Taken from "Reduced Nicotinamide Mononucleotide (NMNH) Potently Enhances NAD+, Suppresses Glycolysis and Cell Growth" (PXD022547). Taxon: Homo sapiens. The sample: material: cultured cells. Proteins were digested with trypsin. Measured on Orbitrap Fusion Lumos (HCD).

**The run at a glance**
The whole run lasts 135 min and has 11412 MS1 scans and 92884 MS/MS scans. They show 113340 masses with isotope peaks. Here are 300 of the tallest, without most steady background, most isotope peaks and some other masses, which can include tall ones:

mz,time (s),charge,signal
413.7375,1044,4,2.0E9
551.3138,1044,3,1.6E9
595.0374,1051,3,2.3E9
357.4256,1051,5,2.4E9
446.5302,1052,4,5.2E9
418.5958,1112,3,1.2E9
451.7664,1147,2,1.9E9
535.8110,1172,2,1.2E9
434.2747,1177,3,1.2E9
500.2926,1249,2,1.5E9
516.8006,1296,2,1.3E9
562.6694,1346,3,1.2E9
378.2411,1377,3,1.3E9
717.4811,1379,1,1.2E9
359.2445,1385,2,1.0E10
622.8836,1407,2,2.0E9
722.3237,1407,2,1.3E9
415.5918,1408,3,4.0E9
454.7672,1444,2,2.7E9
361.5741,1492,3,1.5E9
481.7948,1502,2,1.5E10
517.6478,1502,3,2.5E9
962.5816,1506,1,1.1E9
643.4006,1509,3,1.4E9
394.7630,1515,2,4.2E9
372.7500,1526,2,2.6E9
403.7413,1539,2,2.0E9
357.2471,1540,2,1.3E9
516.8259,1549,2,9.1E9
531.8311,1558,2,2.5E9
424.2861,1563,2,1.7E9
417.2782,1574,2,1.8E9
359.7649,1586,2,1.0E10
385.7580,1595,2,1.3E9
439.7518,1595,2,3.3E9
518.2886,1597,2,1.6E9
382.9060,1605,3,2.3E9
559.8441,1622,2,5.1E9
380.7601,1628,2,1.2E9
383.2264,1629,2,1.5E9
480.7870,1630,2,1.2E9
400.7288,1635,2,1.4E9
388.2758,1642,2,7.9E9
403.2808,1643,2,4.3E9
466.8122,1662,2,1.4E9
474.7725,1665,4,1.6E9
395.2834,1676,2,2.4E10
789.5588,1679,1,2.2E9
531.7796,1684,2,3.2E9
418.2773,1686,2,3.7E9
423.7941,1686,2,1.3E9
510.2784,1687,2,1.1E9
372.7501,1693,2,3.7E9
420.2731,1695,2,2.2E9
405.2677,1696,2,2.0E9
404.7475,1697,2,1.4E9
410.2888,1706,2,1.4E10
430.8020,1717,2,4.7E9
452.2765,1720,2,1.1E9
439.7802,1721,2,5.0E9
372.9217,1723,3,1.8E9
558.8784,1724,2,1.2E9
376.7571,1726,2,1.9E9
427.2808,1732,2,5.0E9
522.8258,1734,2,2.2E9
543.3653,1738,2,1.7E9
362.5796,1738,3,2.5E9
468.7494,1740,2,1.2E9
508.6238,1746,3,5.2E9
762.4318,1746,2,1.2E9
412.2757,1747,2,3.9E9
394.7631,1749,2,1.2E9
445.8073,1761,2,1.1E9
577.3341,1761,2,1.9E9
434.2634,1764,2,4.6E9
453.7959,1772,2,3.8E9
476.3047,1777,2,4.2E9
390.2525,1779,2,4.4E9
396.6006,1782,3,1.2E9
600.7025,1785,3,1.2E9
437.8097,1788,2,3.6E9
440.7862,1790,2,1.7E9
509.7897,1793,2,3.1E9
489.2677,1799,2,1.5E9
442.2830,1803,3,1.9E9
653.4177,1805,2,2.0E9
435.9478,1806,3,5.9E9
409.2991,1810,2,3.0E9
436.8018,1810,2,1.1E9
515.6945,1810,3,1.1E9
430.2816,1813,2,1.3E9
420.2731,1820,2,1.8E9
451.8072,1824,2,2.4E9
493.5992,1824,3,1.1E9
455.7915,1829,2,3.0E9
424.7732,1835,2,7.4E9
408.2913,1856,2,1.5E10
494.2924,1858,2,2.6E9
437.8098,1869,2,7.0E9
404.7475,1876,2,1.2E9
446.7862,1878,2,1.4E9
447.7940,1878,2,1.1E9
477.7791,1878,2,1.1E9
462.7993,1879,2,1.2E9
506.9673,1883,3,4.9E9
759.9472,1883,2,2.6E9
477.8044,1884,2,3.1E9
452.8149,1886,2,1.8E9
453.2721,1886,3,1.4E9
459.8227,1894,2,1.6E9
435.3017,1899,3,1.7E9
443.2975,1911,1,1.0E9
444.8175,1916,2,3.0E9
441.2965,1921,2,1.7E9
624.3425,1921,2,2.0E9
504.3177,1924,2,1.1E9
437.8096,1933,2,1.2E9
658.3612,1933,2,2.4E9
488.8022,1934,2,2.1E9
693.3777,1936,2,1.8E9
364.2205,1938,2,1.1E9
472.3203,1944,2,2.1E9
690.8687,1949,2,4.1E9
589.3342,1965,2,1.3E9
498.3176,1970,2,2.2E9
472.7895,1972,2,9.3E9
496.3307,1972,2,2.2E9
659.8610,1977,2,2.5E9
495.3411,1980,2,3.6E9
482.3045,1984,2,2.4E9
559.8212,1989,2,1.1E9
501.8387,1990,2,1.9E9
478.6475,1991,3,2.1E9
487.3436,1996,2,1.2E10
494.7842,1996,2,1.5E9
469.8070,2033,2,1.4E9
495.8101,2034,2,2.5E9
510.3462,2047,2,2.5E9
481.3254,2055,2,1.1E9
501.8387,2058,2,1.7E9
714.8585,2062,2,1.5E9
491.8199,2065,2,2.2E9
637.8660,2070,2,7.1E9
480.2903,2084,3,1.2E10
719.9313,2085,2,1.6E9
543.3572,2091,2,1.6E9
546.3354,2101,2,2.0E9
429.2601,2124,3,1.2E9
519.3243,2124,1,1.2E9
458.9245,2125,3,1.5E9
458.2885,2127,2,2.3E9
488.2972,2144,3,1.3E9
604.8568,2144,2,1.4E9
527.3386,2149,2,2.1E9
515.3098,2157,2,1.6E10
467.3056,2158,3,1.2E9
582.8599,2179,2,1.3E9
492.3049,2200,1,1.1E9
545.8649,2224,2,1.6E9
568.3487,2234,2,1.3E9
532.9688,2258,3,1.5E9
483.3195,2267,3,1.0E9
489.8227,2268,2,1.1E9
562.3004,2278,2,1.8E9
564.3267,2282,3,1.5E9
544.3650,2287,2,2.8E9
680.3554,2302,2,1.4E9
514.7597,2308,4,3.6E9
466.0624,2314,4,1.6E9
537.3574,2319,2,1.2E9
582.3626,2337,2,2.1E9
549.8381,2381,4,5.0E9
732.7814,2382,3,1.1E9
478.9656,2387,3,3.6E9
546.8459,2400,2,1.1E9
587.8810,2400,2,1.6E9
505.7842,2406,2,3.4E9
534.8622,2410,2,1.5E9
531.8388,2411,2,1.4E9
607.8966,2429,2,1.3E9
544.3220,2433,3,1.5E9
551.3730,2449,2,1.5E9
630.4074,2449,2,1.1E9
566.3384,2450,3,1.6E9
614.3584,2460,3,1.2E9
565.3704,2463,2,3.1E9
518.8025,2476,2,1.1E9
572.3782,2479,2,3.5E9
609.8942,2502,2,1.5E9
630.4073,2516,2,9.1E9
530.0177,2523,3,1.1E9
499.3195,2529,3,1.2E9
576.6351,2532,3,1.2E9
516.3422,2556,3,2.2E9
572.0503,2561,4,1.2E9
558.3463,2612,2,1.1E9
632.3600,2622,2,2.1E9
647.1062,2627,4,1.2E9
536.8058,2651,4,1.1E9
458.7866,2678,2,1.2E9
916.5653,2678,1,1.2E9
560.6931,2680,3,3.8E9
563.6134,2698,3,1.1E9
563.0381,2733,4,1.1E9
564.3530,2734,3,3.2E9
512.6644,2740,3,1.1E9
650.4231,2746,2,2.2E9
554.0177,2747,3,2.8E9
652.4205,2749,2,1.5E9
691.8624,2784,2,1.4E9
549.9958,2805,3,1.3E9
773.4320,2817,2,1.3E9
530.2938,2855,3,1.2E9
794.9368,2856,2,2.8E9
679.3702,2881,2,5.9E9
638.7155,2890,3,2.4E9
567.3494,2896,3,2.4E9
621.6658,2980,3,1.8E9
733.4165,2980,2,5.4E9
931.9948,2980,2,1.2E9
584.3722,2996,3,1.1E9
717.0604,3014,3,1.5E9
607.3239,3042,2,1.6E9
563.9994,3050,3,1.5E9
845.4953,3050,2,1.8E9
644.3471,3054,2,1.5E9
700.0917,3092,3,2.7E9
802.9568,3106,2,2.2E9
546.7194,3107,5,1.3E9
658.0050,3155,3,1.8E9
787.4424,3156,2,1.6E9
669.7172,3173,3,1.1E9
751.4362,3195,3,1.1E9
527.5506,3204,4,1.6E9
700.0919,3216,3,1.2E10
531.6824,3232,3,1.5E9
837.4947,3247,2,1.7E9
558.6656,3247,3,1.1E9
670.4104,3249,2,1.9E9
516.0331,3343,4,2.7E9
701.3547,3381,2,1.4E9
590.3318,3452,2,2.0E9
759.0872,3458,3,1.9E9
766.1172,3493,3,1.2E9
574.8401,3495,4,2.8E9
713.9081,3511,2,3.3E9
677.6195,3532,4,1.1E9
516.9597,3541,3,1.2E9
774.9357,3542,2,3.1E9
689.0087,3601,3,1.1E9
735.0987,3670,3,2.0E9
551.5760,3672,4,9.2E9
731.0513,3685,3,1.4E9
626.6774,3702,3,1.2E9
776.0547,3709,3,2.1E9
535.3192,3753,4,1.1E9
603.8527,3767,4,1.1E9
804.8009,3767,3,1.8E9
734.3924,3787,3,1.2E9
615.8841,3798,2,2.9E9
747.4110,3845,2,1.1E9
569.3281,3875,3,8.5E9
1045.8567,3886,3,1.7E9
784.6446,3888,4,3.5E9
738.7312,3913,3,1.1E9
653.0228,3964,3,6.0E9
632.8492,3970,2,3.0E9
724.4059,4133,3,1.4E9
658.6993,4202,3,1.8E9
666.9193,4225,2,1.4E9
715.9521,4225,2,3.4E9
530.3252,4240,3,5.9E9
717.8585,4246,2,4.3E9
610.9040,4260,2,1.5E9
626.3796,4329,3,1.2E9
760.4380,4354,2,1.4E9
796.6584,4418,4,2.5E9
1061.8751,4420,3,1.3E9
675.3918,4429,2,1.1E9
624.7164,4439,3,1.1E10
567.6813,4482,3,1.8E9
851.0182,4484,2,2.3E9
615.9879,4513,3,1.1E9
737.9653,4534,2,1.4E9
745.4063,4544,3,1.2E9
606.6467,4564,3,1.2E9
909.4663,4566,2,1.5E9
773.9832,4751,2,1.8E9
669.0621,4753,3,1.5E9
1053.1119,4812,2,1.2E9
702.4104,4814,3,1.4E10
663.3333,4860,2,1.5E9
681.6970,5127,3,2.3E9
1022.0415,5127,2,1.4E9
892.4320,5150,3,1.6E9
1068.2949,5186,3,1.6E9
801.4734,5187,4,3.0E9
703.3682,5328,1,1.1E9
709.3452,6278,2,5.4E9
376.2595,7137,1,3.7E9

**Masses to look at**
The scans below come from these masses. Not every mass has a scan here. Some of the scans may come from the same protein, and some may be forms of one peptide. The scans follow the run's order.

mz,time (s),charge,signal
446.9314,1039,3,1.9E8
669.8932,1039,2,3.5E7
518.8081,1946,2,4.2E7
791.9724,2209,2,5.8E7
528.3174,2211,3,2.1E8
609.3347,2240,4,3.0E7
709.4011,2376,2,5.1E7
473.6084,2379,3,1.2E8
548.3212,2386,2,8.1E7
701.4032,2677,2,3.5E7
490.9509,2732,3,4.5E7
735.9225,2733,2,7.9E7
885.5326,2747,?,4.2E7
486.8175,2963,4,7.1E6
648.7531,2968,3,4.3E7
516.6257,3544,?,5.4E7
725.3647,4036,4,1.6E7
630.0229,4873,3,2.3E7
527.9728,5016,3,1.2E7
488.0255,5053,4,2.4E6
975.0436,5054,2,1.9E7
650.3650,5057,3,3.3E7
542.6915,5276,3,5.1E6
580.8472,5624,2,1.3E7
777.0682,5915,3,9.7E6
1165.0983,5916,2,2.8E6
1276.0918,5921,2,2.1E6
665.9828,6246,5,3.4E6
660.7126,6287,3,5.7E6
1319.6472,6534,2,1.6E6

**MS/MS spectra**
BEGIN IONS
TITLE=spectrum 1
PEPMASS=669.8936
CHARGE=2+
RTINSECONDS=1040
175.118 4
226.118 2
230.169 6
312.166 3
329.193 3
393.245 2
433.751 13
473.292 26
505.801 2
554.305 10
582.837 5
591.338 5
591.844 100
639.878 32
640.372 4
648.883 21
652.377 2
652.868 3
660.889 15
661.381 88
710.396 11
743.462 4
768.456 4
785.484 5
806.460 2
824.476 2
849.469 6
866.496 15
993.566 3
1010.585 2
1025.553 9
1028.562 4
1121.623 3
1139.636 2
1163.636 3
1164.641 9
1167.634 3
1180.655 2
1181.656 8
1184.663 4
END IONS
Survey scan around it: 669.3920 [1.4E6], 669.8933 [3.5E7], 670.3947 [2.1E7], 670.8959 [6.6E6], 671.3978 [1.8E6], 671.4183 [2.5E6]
Interpretation: [TMT6plex]-KDVGRPQPGR (50%); or K[TMT6plex]DVGRPQPGR (20%)
Ions assigned for the leading candidate:
mz,ion
175.118,y1
329.193,y3
554.305,y5
866.496,y8
433.751,y8++
473.292,b2
785.484,b5
393.245,b5++
1010.585,b7
505.801,b7++
582.837,b9++
312.166,y3-NH3
849.469,y8-NH3
768.456,b5-NH3
993.566,b7-NH3
660.889,prec-H2O++
661.381,prec-NH3++
226.118,PQ internal
230.169,intact tag

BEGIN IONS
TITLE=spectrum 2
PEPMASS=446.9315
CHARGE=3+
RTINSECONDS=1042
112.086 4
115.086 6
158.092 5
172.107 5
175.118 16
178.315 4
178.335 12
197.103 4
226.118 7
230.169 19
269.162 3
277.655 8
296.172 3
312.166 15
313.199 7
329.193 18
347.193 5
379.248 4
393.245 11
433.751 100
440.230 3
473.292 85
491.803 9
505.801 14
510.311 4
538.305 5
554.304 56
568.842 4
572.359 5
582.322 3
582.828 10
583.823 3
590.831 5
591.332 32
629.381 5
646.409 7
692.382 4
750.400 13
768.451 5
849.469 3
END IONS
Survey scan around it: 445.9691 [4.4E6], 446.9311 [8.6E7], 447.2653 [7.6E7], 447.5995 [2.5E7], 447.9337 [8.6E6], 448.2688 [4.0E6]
Interpretation: [TMT6plex]-KDVGRPQPGR (75%); or K[TMT6plex]DVGRPQPGR (15%)
Ions assigned for the leading candidate:
mz,ion
175.118,y1
329.193,y3
554.304,y5
277.655,y5++
433.751,y8++
473.292,b2
572.359,b3
629.381,b4
393.245,b5++
505.801,b7++
158.092,y1-NH3
312.166,y3-NH3
347.193,y6-NH3++
750.400,y7-NH3
849.469,y8-NH3
768.451,b5-NH3
226.118,PQ internal
313.199,VGR internal
112.086,imm. R-NH3
230.169,intact tag

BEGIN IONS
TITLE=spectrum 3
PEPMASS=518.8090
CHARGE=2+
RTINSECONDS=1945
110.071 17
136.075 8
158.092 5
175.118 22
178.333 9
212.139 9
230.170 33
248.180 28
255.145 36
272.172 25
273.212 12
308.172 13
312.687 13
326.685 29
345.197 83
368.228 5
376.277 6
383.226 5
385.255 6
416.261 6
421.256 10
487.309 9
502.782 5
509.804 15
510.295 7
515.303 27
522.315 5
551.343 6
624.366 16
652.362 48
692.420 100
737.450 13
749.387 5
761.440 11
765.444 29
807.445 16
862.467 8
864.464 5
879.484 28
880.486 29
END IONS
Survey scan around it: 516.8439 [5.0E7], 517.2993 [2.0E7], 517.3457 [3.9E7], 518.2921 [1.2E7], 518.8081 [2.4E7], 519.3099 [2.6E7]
Interpretation: [TMT6plex]-DLGHLPR (35%)
Ions assigned:
mz,ion
175.118,y1
272.172,y2
385.255,y3
522.315,y4
692.420,y6
345.197,b1
515.303,b3
652.362,b4
326.685,b4++
765.444,b5
383.226,b5++
158.092,y1-NH3
255.145,y2-NH3
368.228,y3-NH3
487.309,a3
624.366,a4
737.450,a5
509.804,prec-H2O++
510.295,prec-NH3++
308.172,LGH internal
421.256,LGHL internal
110.071,imm. H
230.170,intact tag

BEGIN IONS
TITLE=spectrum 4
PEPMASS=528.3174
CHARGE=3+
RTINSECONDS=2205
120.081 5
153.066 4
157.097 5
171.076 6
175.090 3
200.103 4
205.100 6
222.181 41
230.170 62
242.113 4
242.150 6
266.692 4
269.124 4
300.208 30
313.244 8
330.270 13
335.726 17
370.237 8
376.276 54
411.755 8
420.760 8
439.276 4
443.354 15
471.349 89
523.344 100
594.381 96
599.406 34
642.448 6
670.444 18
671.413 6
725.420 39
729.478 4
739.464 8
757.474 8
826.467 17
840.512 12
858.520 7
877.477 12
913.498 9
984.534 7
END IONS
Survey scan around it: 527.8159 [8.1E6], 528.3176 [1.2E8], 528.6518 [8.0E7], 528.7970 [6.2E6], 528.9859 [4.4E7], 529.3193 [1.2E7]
Interpretation: K[TMT6plex]IQASTMAFK[TMT6plex] (90%); or [TMT6plex]-KIQASTMAFK[TMT6plex] (5%)
Ions assigned for the leading candidate:
mz,ion
376.276,y1
523.344,y2
594.381,y3
725.420,y4
826.467,y5
913.498,y6
984.534,y7
471.349,b2
599.406,b3
300.208,b3++
670.444,b4
335.726,b4++
757.474,b5
858.520,b6
739.464,b5-H2O
370.237,b5-H2O++
840.512,b6-H2O
420.760,b6-H2O++
330.270,a1
443.354,a2
642.448,a4
729.478,a5
200.103,QA internal
242.150,IQ internal
120.081,imm. F
230.170,intact tag

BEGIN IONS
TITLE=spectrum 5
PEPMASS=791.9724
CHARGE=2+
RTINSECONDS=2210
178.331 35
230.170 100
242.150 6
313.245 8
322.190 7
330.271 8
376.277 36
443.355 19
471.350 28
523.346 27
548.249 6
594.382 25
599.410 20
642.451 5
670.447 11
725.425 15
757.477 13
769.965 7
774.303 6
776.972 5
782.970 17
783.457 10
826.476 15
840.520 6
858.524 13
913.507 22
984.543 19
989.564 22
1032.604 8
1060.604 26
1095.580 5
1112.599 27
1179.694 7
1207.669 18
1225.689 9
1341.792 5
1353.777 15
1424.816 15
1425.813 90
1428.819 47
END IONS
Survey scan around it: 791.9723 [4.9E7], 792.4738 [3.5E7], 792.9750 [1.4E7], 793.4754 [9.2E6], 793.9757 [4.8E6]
The same neutral mass as scan 4, in a different charge state and at about the same time. The peaks in common include that scan's b6, y1, y2, y3, y4, y5, y6 and y7.
Interpretation: K[TMT6plex]IQASTMAFK[TMT6plex] (90%); or [TMT6plex]-KIQASTMAFK[TMT6plex] (10%)
Ions assigned for the leading candidate:
mz,ion
376.277,y1
523.346,y2
594.382,y3
725.425,y4
826.476,y5
913.507,y6
984.543,y7
1112.599,y8
1225.689,y9
471.350,b2
599.410,b3
670.447,b4
757.477,b5
858.524,b6
989.564,b7
1060.604,b8
1207.669,b9
1095.580,y8-NH3
840.520,b6-H2O
330.271,a1
443.355,a2
642.451,a4
1032.604,a8
782.970,prec-H2O++
783.457,prec-NH3++
242.150,IQ internal
230.170,intact tag

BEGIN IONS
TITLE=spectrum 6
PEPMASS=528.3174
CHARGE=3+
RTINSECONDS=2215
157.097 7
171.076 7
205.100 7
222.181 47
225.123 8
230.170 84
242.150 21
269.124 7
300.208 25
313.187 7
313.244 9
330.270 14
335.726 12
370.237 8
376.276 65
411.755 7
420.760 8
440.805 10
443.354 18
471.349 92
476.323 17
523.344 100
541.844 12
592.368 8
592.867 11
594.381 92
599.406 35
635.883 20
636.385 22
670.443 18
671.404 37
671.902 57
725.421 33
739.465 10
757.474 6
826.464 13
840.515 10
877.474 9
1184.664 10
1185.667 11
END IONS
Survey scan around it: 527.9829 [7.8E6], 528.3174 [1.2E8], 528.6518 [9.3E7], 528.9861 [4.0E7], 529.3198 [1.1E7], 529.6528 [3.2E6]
The same precursor as scan 4 and at about the same time. The peaks in common include scan 4's b4, b4++, b5, y1, y2, y3, y4 and y5.
Interpretation: K[TMT6plex]IQASTMAFK[TMT6plex] (90%); or [TMT6plex]-KIQASTMAFK[TMT6plex] (5%)
Ions assigned for the leading candidate:
mz,ion
376.276,y1
523.344,y2
594.381,y3
725.421,y4
826.464,y5
471.349,b2
599.406,b3
300.208,b3++
670.443,b4
335.726,b4++
757.474,b5
739.465,b5-H2O
370.237,b5-H2O++
840.515,b6-H2O
420.760,b6-H2O++
330.270,a1
443.354,a2
242.150,IQ internal
313.187,IQA internal
230.170,intact tag

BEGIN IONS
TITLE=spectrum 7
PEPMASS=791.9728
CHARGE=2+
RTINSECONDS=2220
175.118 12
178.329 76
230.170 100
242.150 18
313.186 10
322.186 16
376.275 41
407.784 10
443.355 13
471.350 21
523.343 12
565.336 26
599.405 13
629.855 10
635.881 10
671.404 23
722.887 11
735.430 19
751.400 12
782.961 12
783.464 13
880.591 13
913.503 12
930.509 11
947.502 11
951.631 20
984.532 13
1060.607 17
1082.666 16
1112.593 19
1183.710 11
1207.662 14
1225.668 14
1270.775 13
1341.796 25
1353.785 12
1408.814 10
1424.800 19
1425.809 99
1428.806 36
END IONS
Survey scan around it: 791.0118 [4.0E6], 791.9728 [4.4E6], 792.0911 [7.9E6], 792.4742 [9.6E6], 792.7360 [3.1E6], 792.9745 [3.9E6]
Same neutral mass as scan 4, at another charge and at about the same time. Recurring here: that scan's b2, b3, y1, y2, y6 and y7.
Interpretation: K[TMT6plex]IQASTMAFK[TMT6plex] (70%); or [TMT6plex]-KIQASTMAFK[TMT6plex] (20%)
Ions assigned for the leading candidate:
mz,ion
376.275,y1
523.343,y2
913.503,y6
984.532,y7
1112.593,y8
1225.668,y9
471.350,b2
599.405,b3
1060.607,b8
1207.662,b9
443.355,a2
782.961,prec-H2O++
783.464,prec-NH3++
313.186,IQA internal
230.170,intact tag

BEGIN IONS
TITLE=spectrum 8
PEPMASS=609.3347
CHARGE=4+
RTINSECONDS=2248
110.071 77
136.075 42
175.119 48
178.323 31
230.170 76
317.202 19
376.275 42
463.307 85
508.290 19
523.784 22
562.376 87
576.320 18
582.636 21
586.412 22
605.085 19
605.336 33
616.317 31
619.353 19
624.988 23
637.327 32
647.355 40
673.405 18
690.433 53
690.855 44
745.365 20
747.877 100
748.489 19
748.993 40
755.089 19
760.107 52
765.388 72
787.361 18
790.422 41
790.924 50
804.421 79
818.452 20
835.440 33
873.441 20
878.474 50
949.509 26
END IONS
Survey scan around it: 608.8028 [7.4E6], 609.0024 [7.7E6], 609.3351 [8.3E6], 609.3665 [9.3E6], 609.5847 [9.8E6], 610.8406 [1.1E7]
Interpretation: [TMT6plex]-SPSDEYK[TMT6plex]DNLHQVSK[TMT6plex] (99%)
Ions assigned:
mz,ion
376.275,y1
463.307,y2
562.376,y3
690.433,y4
317.202,b1
616.317,b4
690.855,b8++
747.877,b9++
804.421,b10++
624.988,b12+++
673.405,y4-NH3
576.320,y8-H2O++
110.071,imm. H
136.075,imm. Y
230.170,intact tag

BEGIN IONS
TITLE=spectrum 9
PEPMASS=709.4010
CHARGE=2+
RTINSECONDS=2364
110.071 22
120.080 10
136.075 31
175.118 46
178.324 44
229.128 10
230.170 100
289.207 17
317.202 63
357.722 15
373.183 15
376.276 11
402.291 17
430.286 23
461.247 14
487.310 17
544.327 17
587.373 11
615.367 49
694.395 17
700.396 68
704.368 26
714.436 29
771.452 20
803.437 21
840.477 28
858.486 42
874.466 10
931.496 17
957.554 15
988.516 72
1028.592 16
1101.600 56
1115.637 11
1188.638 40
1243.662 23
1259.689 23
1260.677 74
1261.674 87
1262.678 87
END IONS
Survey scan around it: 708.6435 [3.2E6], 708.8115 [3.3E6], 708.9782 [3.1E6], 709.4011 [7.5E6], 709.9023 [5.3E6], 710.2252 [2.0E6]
Interpretation: [TMT6plex]-SLGGAVGSVASGAR (99%)
Ions assigned:
mz,ion
175.118,y1
461.247,y5
704.368,y8
803.437,y9
874.466,y10
931.496,y11
988.516,y12
1101.600,y13
317.202,b1
430.286,b2
487.310,b3
544.327,b4
615.367,b5
714.436,b6
771.452,b7
858.486,b8
957.554,b9
1028.592,b10
1115.637,b11
229.128,y2-NH3
373.183,y4-NH3
840.477,b8-H2O
289.207,a1
402.291,a2
587.373,a5
700.396,prec-H2O++
230.170,intact tag

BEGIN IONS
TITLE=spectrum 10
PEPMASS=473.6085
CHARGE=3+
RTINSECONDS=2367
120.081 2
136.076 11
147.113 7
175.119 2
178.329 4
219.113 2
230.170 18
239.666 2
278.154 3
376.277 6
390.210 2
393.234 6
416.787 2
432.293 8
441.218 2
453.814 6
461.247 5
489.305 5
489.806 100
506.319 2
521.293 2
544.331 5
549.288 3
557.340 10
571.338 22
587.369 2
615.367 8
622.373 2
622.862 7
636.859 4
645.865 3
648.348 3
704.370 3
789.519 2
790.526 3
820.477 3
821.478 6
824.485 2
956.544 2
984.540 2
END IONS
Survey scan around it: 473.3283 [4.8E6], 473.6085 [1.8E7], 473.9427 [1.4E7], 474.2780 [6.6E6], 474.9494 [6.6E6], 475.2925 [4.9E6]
Interpretation: [TMT6plex]-SLGGAVGSVASGAR picked at isotope +1 (75%)
Ions assigned:
mz,ion
175.119,y1
390.210,y4
461.247,y5
704.370,y8
544.331,b4
615.367,b5
587.369,a5
230.170,intact tag

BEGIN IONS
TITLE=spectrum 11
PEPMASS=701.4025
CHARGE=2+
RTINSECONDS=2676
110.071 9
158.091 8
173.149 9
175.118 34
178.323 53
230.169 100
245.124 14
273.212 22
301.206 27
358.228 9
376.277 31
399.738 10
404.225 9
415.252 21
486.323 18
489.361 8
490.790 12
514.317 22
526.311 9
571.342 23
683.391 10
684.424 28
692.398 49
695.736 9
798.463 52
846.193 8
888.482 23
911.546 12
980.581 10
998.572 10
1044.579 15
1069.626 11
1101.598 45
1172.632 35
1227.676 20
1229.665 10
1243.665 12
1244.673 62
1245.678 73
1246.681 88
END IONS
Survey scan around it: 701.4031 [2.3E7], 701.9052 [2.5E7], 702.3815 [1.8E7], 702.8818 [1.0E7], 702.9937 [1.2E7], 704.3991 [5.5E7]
Interpretation: [TMT6plex]-AGGVGLNLSAASR (99%)
Ions assigned:
mz,ion
175.118,y1
404.225,y4
888.482,y9
1044.579,y11
1101.598,y12
301.206,b1
358.228,b2
415.252,b3
514.317,b4
571.342,b5
684.424,b6
798.463,b7
911.546,b8
998.572,b9
1069.626,b10
1227.676,b12
158.091,y1-NH3
245.124,y2-NH3
980.581,b9-H2O
273.212,a1
486.323,a4
692.398,prec-H2O++
230.169,intact tag

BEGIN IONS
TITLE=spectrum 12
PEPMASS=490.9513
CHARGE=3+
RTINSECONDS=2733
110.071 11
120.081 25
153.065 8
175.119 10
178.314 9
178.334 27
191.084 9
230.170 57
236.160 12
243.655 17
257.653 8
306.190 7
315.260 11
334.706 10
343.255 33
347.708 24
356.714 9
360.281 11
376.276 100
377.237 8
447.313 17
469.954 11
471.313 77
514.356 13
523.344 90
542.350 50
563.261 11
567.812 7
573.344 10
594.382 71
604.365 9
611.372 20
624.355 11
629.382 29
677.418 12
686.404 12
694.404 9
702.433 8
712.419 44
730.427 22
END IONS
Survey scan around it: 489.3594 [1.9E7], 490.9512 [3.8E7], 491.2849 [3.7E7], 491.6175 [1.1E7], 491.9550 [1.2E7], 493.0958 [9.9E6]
Compared with scan 5, this peptide measures about 112.10 Da lighter. The peaks in common include that scan's y1, y2 and y3.
Interpretation: [TMT6plex]-IQASTM[Oxidation]AFK[TMT6plex] (99%)
Ions assigned:
mz,ion
376.276,y1
523.344,y2
594.382,y3
343.255,b1
471.313,b2
542.350,b3
629.382,b4
730.427,b5
677.418,y4-CH4SO
611.372,b4-H2O
712.419,b5-H2O
315.260,a1
514.356,a3
702.433,a5
120.081,imm. F
230.170,intact tag

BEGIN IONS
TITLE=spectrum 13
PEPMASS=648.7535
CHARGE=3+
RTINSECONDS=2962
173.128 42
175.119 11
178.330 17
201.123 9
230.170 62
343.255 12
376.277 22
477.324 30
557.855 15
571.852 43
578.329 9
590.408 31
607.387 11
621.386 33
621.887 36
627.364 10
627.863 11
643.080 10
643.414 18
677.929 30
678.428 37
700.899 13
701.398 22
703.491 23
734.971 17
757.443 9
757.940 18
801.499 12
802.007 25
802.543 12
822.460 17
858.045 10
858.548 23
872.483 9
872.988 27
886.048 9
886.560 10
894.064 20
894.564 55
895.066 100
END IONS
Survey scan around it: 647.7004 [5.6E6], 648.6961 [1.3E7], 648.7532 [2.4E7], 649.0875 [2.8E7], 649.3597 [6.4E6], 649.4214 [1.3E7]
Interpretation: [TMT6plex]-LGQK[TMT6plex]QEVIITK[TMT6plex] (99%)
Ions assigned:
mz,ion
376.277,y1
477.324,y2
590.408,y3
703.491,y4
801.499,y10++
343.255,b1
571.852,b6++
621.386,b7++
677.929,b8++
643.080,prec-NH3+++
230.170,intact tag
621.887,b7++ 13C
643.414,prec-NH3+++ 13C
678.428,b8++ 13C

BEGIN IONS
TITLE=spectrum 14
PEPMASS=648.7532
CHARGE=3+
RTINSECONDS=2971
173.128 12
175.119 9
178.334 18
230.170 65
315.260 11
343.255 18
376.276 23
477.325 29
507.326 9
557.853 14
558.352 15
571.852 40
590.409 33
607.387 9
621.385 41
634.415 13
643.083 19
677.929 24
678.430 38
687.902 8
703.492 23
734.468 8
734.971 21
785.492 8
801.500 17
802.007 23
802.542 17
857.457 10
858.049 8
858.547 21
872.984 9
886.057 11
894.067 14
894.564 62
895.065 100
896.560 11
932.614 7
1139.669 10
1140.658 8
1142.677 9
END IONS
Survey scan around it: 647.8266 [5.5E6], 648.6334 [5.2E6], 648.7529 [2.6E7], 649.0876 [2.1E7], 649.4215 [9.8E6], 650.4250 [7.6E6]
Same precursor as scan 13 and at about the same time. The peaks in common include that scan's b6++, b7++, b8++, y1, y2, y3, y4 and y10++.
Interpretation: [TMT6plex]-LGQK[TMT6plex]QEVIITK[TMT6plex] (99%)
Ions assigned:
mz,ion
376.276,y1
477.325,y2
590.409,y3
703.492,y4
801.500,y10++
343.255,b1
507.326,b5++
571.852,b6++
621.385,b7++
677.929,b8++
734.468,b9++
315.260,a1
643.083,prec-NH3+++
230.170,intact tag
678.430,b8++ 13C
802.007,y10++ 13C

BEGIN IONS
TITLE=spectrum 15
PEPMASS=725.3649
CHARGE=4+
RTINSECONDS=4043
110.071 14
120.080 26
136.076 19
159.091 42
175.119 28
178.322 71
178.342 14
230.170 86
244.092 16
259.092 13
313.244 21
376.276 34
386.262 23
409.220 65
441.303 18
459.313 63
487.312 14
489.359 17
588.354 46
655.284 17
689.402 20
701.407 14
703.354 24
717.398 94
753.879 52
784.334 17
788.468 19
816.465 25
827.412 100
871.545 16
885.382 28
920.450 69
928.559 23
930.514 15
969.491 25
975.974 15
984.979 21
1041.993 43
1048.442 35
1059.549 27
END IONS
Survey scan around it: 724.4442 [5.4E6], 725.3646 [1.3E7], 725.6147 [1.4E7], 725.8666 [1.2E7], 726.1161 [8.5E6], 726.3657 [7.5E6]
Interpretation: TK[TMT6plex]EEVNEWFTK[TMT6plex]YTEMDYAR (99%)
Ions assigned:
mz,ion
175.119,y1
409.220,y3
655.284,y5
784.334,y6
885.382,y7
1048.442,y8
703.354,y9++
753.879,y10++
827.412,y11++
920.450,y12++
984.979,y13++
1041.993,y14++
459.313,b2
588.354,b3
717.398,b4
816.465,b5
930.514,b6
1059.549,b7
975.974,y13-H2O++
441.303,b2-H2O
689.402,a4
788.468,a5
244.092,NE internal
259.092,EE internal
487.312,K[TMT6plex]E internal
120.080,imm. F
136.076,imm. Y
159.091,imm. W
230.170,intact tag

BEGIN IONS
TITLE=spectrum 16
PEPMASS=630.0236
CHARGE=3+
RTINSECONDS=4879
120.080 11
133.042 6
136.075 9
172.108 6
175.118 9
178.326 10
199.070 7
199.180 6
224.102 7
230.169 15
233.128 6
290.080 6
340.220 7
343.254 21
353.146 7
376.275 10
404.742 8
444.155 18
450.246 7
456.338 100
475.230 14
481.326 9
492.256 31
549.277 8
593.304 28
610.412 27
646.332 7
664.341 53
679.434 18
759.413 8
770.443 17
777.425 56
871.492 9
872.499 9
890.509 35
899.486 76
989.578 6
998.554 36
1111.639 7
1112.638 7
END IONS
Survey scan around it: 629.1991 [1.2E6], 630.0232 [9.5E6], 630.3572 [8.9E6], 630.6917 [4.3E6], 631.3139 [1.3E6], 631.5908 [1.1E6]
Interpretation: [TMT6plex]-LIPGC[Carbamidomethyl]EVILATPYGR (99%)
Ions assigned:
mz,ion
175.118,y1
492.256,y4
593.304,y5
664.341,y6
777.425,y7
890.509,y8
989.578,y9
343.254,b1
456.338,b2
610.412,b4
770.443,b5
899.486,b6
998.554,b7
1111.639,b8
475.230,y4-NH3
646.332,y6-H2O
759.413,y7-H2O
872.499,y8-H2O
871.492,a6
290.080,C[Carbamidomethyl]E internal
444.155,PGC[Carbamidomethyl]E internal
133.042,imm. C(cam)
136.075,imm. Y
230.169,intact tag
1112.638,b8 13C

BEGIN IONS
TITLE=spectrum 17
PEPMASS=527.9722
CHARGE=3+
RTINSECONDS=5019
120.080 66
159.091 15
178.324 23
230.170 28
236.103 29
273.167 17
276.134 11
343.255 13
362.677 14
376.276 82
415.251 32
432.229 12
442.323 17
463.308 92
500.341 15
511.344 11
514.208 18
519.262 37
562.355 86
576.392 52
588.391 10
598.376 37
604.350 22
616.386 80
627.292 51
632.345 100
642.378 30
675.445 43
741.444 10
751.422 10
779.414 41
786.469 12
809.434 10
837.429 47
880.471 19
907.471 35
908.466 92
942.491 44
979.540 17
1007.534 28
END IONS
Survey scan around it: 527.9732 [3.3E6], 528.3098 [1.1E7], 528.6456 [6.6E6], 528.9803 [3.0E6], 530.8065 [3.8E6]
Interpretation: [TMT6plex]-SDSLFQLWK[TMT6plex] (99%)
Ions assigned:
mz,ion
376.276,y1
562.355,y2
675.445,y3
432.229,b2
519.262,b3
632.345,b4
779.414,b5
907.471,b6
273.167,y2-NH3++
786.469,y4-NH3
604.350,a4
751.422,a5
120.080,imm. F
159.091,imm. W
230.170,intact tag

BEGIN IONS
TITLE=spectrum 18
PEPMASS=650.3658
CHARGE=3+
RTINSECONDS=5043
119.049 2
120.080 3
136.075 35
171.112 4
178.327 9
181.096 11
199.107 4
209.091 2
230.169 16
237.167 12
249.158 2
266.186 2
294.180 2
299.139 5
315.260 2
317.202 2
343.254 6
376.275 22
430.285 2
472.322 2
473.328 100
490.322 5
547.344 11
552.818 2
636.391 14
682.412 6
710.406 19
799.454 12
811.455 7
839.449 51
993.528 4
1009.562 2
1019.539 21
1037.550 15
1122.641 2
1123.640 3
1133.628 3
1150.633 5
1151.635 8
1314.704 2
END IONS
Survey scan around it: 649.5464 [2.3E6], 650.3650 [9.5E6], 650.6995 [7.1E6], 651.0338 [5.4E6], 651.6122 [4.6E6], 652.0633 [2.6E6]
Interpretation: [TMT6plex]-LFGYEPTIYYPK[TMT6plex] (99%)
Ions assigned:
mz,ion
376.275,y1
473.328,y2
237.167,y2++
636.391,y3
799.454,y4
343.254,b1
490.322,b2
547.344,b3
710.406,b4
839.449,b5
1037.550,b7
1150.633,b8
1019.539,b7-H2O
315.260,a1
682.412,a4
811.455,a5
1122.641,a8
171.112,PT-CO internal
181.096,PT-H2O internal
199.107,PT internal
120.080,imm. F
136.075,imm. Y
230.169,intact tag
1123.640,a8 13C

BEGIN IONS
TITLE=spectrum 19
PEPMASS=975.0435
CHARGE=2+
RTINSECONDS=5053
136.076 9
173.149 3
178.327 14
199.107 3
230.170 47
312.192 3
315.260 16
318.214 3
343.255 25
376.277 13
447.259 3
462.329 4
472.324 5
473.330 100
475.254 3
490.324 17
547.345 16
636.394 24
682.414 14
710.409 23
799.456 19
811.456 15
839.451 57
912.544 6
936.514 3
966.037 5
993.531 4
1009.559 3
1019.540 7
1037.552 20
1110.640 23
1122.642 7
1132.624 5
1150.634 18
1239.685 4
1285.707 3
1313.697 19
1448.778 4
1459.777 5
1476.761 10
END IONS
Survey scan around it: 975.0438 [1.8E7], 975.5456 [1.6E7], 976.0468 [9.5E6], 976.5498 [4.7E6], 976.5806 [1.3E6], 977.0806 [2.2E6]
Same neutral mass as scan 18, at another charge and at about the same time. The peaks in common include that scan's b4, b5, b7, b8, y1, y2, y3 and y4.
Interpretation: [TMT6plex]-LFGYEPTIYYPK[TMT6plex] (99%)
Ions assigned:
mz,ion
376.277,y1
473.330,y2
636.394,y3
799.456,y4
912.544,y5
1110.640,y7
1239.685,y8
1459.777,y10
343.255,b1
490.324,b2
547.345,b3
710.409,b4
839.451,b5
1037.552,b7
1150.634,b8
1313.697,b9
1476.761,b10
1019.540,b7-H2O
1132.624,b8-H2O
315.260,a1
462.329,a2
682.414,a4
811.456,a5
1009.559,a7
1122.642,a8
1285.707,a9
1448.778,a10
966.037,prec-H2O++
199.107,PT internal
312.192,PTI internal
475.254,PTIY internal
136.076,imm. Y
230.170,intact tag

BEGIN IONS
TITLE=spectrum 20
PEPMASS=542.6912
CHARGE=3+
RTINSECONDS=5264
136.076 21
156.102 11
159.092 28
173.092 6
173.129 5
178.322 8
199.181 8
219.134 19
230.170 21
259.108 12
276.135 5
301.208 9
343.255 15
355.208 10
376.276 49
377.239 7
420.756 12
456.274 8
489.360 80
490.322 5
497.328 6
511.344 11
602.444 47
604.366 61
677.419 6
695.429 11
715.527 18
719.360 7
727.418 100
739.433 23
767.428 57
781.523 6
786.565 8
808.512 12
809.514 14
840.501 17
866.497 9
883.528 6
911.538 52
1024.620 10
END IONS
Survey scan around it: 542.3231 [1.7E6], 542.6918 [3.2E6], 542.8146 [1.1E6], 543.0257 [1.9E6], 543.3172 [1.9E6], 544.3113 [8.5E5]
Interpretation: [TMT6plex]-APITDIAIIIK[TMT6plex] (99%)
Ions assigned:
mz,ion
376.276,y1
489.360,y2
602.444,y3
715.527,y4
786.565,y5
301.208,b1
511.344,b3
727.418,b5
840.501,b6
911.538,b7
1024.620,b8
230.170,intact tag

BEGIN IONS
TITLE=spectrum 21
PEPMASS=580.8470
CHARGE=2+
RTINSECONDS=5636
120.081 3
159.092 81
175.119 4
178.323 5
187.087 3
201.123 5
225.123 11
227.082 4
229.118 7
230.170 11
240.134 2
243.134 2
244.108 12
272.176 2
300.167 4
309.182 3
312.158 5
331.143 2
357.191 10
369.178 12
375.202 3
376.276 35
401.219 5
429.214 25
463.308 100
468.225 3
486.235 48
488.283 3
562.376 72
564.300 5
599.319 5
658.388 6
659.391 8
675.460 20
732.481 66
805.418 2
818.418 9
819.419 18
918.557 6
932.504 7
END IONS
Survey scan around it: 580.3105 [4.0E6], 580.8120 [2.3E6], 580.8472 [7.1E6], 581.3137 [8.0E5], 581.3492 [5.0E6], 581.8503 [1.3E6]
Interpretation: [Acetyl]-SLWGLVSK[TMT6plex] (99%)
Ions assigned:
mz,ion
376.276,y1
463.308,y2
562.376,y3
675.460,y4
732.481,y5
918.557,y6
243.134,b2
429.214,b3
486.235,b4
599.319,b5
225.123,b2-H2O
468.225,b4-H2O
401.219,a3
244.108,WG internal
357.191,LWG internal
159.092,imm. W
230.170,intact tag

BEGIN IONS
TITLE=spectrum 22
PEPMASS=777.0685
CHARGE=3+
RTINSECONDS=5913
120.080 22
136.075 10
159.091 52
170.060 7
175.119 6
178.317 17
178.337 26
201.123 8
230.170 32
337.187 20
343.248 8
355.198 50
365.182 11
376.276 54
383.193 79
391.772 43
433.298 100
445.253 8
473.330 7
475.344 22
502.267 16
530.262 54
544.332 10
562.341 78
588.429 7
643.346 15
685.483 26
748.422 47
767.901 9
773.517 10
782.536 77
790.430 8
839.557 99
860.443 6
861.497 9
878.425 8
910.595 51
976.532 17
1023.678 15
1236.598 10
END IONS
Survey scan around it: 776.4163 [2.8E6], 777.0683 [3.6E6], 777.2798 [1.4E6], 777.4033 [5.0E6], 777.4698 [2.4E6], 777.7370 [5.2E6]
Interpretation: YGINTTDIFQTVDLWEGK[TMT6plex] (90%)
Ions assigned:
mz,ion
376.276,y1
433.298,y2
562.341,y3
748.422,y4
861.497,y5
976.532,y6
878.425,b8
544.332,y3-H2O
1236.598,b11-H2O
120.080,imm. F
136.075,imm. Y
159.091,imm. W
230.170,intact tag

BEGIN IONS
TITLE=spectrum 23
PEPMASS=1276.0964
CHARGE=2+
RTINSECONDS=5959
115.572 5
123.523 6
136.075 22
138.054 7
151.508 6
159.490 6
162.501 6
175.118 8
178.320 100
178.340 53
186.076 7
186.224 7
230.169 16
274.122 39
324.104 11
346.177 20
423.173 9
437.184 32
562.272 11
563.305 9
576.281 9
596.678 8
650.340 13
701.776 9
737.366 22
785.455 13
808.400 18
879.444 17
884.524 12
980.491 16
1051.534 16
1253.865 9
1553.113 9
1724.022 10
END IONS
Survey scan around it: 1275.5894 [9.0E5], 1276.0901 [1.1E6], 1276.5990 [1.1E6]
Interpretation: no peptide assigned

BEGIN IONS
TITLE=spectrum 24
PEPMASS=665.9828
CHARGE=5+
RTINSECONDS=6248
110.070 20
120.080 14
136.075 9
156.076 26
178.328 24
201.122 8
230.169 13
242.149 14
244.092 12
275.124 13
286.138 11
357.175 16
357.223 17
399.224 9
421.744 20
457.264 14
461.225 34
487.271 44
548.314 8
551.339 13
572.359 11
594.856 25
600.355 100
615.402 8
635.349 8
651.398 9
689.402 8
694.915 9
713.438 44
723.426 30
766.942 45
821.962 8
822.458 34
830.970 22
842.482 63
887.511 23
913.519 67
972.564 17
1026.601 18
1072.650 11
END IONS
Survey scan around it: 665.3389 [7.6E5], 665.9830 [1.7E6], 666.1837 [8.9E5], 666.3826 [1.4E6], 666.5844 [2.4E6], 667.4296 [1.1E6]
Interpretation: [TMT6plex]-EQLLEALQDLGLLQSGSISGLK[TMT6plex]IPAHH (99%)
Ions assigned:
mz,ion
156.076,y1
461.225,y4
551.339,y8++
594.856,y9++
651.398,y10++
694.915,y11++
723.426,y12++
766.942,y13++
830.970,y14++
887.511,y15++
972.564,y17++
487.271,b2
600.355,b3
713.438,b4
842.482,b5
913.519,b6
1026.601,b7
275.124,y2-H2O
821.962,y14-H2O++
822.458,y14-NH3++
572.359,a3
201.122,SI internal
242.149,QL internal
244.092,QD internal
286.138,DLG internal
357.175,LQD internal
399.224,DLGL internal
615.402,SGLK[TMT6plex] internal
110.070,imm. H
230.169,intact tag

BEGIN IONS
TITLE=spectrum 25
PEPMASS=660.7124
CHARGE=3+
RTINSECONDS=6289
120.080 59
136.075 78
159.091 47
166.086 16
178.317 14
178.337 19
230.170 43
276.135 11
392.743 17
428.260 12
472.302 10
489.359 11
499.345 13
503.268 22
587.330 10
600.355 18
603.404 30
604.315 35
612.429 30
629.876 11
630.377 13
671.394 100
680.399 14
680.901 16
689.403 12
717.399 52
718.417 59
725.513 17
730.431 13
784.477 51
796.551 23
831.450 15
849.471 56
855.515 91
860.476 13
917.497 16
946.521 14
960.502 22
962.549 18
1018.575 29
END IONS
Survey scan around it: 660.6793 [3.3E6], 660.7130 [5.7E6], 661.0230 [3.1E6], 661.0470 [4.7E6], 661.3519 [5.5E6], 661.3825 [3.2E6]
Interpretation: [TMT6plex]-ELAGALAYIMDNK[TMT6plex]L (99%)
Ions assigned:
mz,ion
489.359,y2
603.404,y3
849.471,y5
962.549,y6
600.355,b4
671.394,b5
784.477,b6
855.515,b7
1018.575,b8
136.075,imm. Y
230.170,intact tag

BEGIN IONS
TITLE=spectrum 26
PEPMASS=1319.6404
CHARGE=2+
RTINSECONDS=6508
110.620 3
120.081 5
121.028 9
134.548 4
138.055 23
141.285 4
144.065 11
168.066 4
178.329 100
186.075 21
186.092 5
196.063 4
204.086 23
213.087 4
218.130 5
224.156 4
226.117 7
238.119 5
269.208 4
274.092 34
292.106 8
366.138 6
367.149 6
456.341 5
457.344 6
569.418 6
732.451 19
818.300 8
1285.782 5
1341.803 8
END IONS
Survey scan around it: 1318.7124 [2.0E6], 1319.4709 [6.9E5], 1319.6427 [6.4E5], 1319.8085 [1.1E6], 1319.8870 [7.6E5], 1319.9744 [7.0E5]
Interpretation: not identified

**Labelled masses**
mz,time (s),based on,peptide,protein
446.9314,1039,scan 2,[TMT6plex]-KDVGRPQPGR (site uncertain),TAGLN2
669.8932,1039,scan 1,[TMT6plex]-KDVGRPQPGR (uncertain),"TAGLN2, if the peptide is right"
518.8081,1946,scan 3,[TMT6plex]-DLGHLPR (only a guess),-
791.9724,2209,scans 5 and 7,K[TMT6plex]IQASTMAFK[TMT6plex] (site uncertain),TAGLN2
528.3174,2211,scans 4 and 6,K[TMT6plex]IQASTMAFK[TMT6plex] (site uncertain),TAGLN2
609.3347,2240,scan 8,[TMT6plex]-SPSDEYK[TMT6plex]DNLHQVSK[TMT6plex],MRTO4
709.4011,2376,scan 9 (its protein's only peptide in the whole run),[TMT6plex]-SLGGAVGSVASGAR,ZNRF2 (rests on one peptide)
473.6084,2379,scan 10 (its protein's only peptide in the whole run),[TMT6plex]-SLGGAVGSVASGAR picked at isotope +1 (uncertain),"ZNRF2, if the peptide is right (rests on one peptide)"
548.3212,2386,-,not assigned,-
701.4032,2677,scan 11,[TMT6plex]-AGGVGLNLSAASR,HLTF
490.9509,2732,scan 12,[TMT6plex]-IQASTM[Oxidation]AFK[TMT6plex],TAGLN2
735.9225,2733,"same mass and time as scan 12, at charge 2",[TMT6plex]-IQASTM[Oxidation]AFK[TMT6plex],TAGLN2
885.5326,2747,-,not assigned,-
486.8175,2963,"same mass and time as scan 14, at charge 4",[TMT6plex]-LGQK[TMT6plex]QEVIITK[TMT6plex],HLTF
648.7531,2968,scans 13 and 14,[TMT6plex]-LGQK[TMT6plex]QEVIITK[TMT6plex],HLTF
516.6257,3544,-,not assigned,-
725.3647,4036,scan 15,TK[TMT6plex]EEVNEWFTK[TMT6plex]YTEMDYAR,MRTO4
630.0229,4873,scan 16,[TMT6plex]-LIPGC[Carbamidomethyl]EVILATPYGR,DENND4C
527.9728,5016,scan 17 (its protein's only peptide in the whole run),[TMT6plex]-SDSLFQLWK[TMT6plex],PHLDA2 (rests on one peptide)
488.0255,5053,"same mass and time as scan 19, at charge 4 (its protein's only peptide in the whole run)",[TMT6plex]-LFGYEPTIYYPK[TMT6plex],NAXE (rests on one peptide)
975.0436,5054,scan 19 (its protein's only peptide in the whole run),[TMT6plex]-LFGYEPTIYYPK[TMT6plex],NAXE (rests on one peptide)
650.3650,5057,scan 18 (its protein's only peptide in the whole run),[TMT6plex]-LFGYEPTIYYPK[TMT6plex],NAXE (rests on one peptide)
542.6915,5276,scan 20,[TMT6plex]-APITDIAIIIK[TMT6plex],DENND4C
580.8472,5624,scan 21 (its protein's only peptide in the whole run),[Acetyl]-SLWGLVSK[TMT6plex],STAT6 (rests on one peptide)
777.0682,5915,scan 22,YGINTTDIFQTVDLWEGK[TMT6plex],TAGLN2
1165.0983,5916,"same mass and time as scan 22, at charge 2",YGINTTDIFQTVDLWEGK[TMT6plex],TAGLN2
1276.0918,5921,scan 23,not assigned,-
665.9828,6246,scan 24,[TMT6plex]-EQLLEALQDLGLLQSGSISGLK[TMT6plex]IPAHH,NUDT16
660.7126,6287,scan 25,[TMT6plex]-ELAGALAYIMDNK[TMT6plex]L,HLTF
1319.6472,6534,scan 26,not assigned,-

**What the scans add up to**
- Scans 2, 4, 5, 6, 7, 12 and 22: 4 peptides of Transgelin-2 (TAGLN2, P37802). These scans cover residues 40-49, 79-88 and 103-120 of its 199 residues. Scan 1 may belong here too.
- Scans 8 and 15: 2 peptides of mRNA turnover protein 4 homolog (MRTO4, Q9UKD2). These scans cover residues 80-94 and 108-126 of its 239 residues.
- Scans 11, 13, 14 and 25: 3 peptides of Helicase-like transcription factor (HLTF, Q14527). These scans cover residues 114-127, 914-926 and 949-959 of its 1009 residues.
- Scans 16 and 20: 2 peptides of DENN domain-containing protein 4C (DENND4C, Q5VZ89). These scans cover residues 41-51 and 111-125 of its 1909 residues.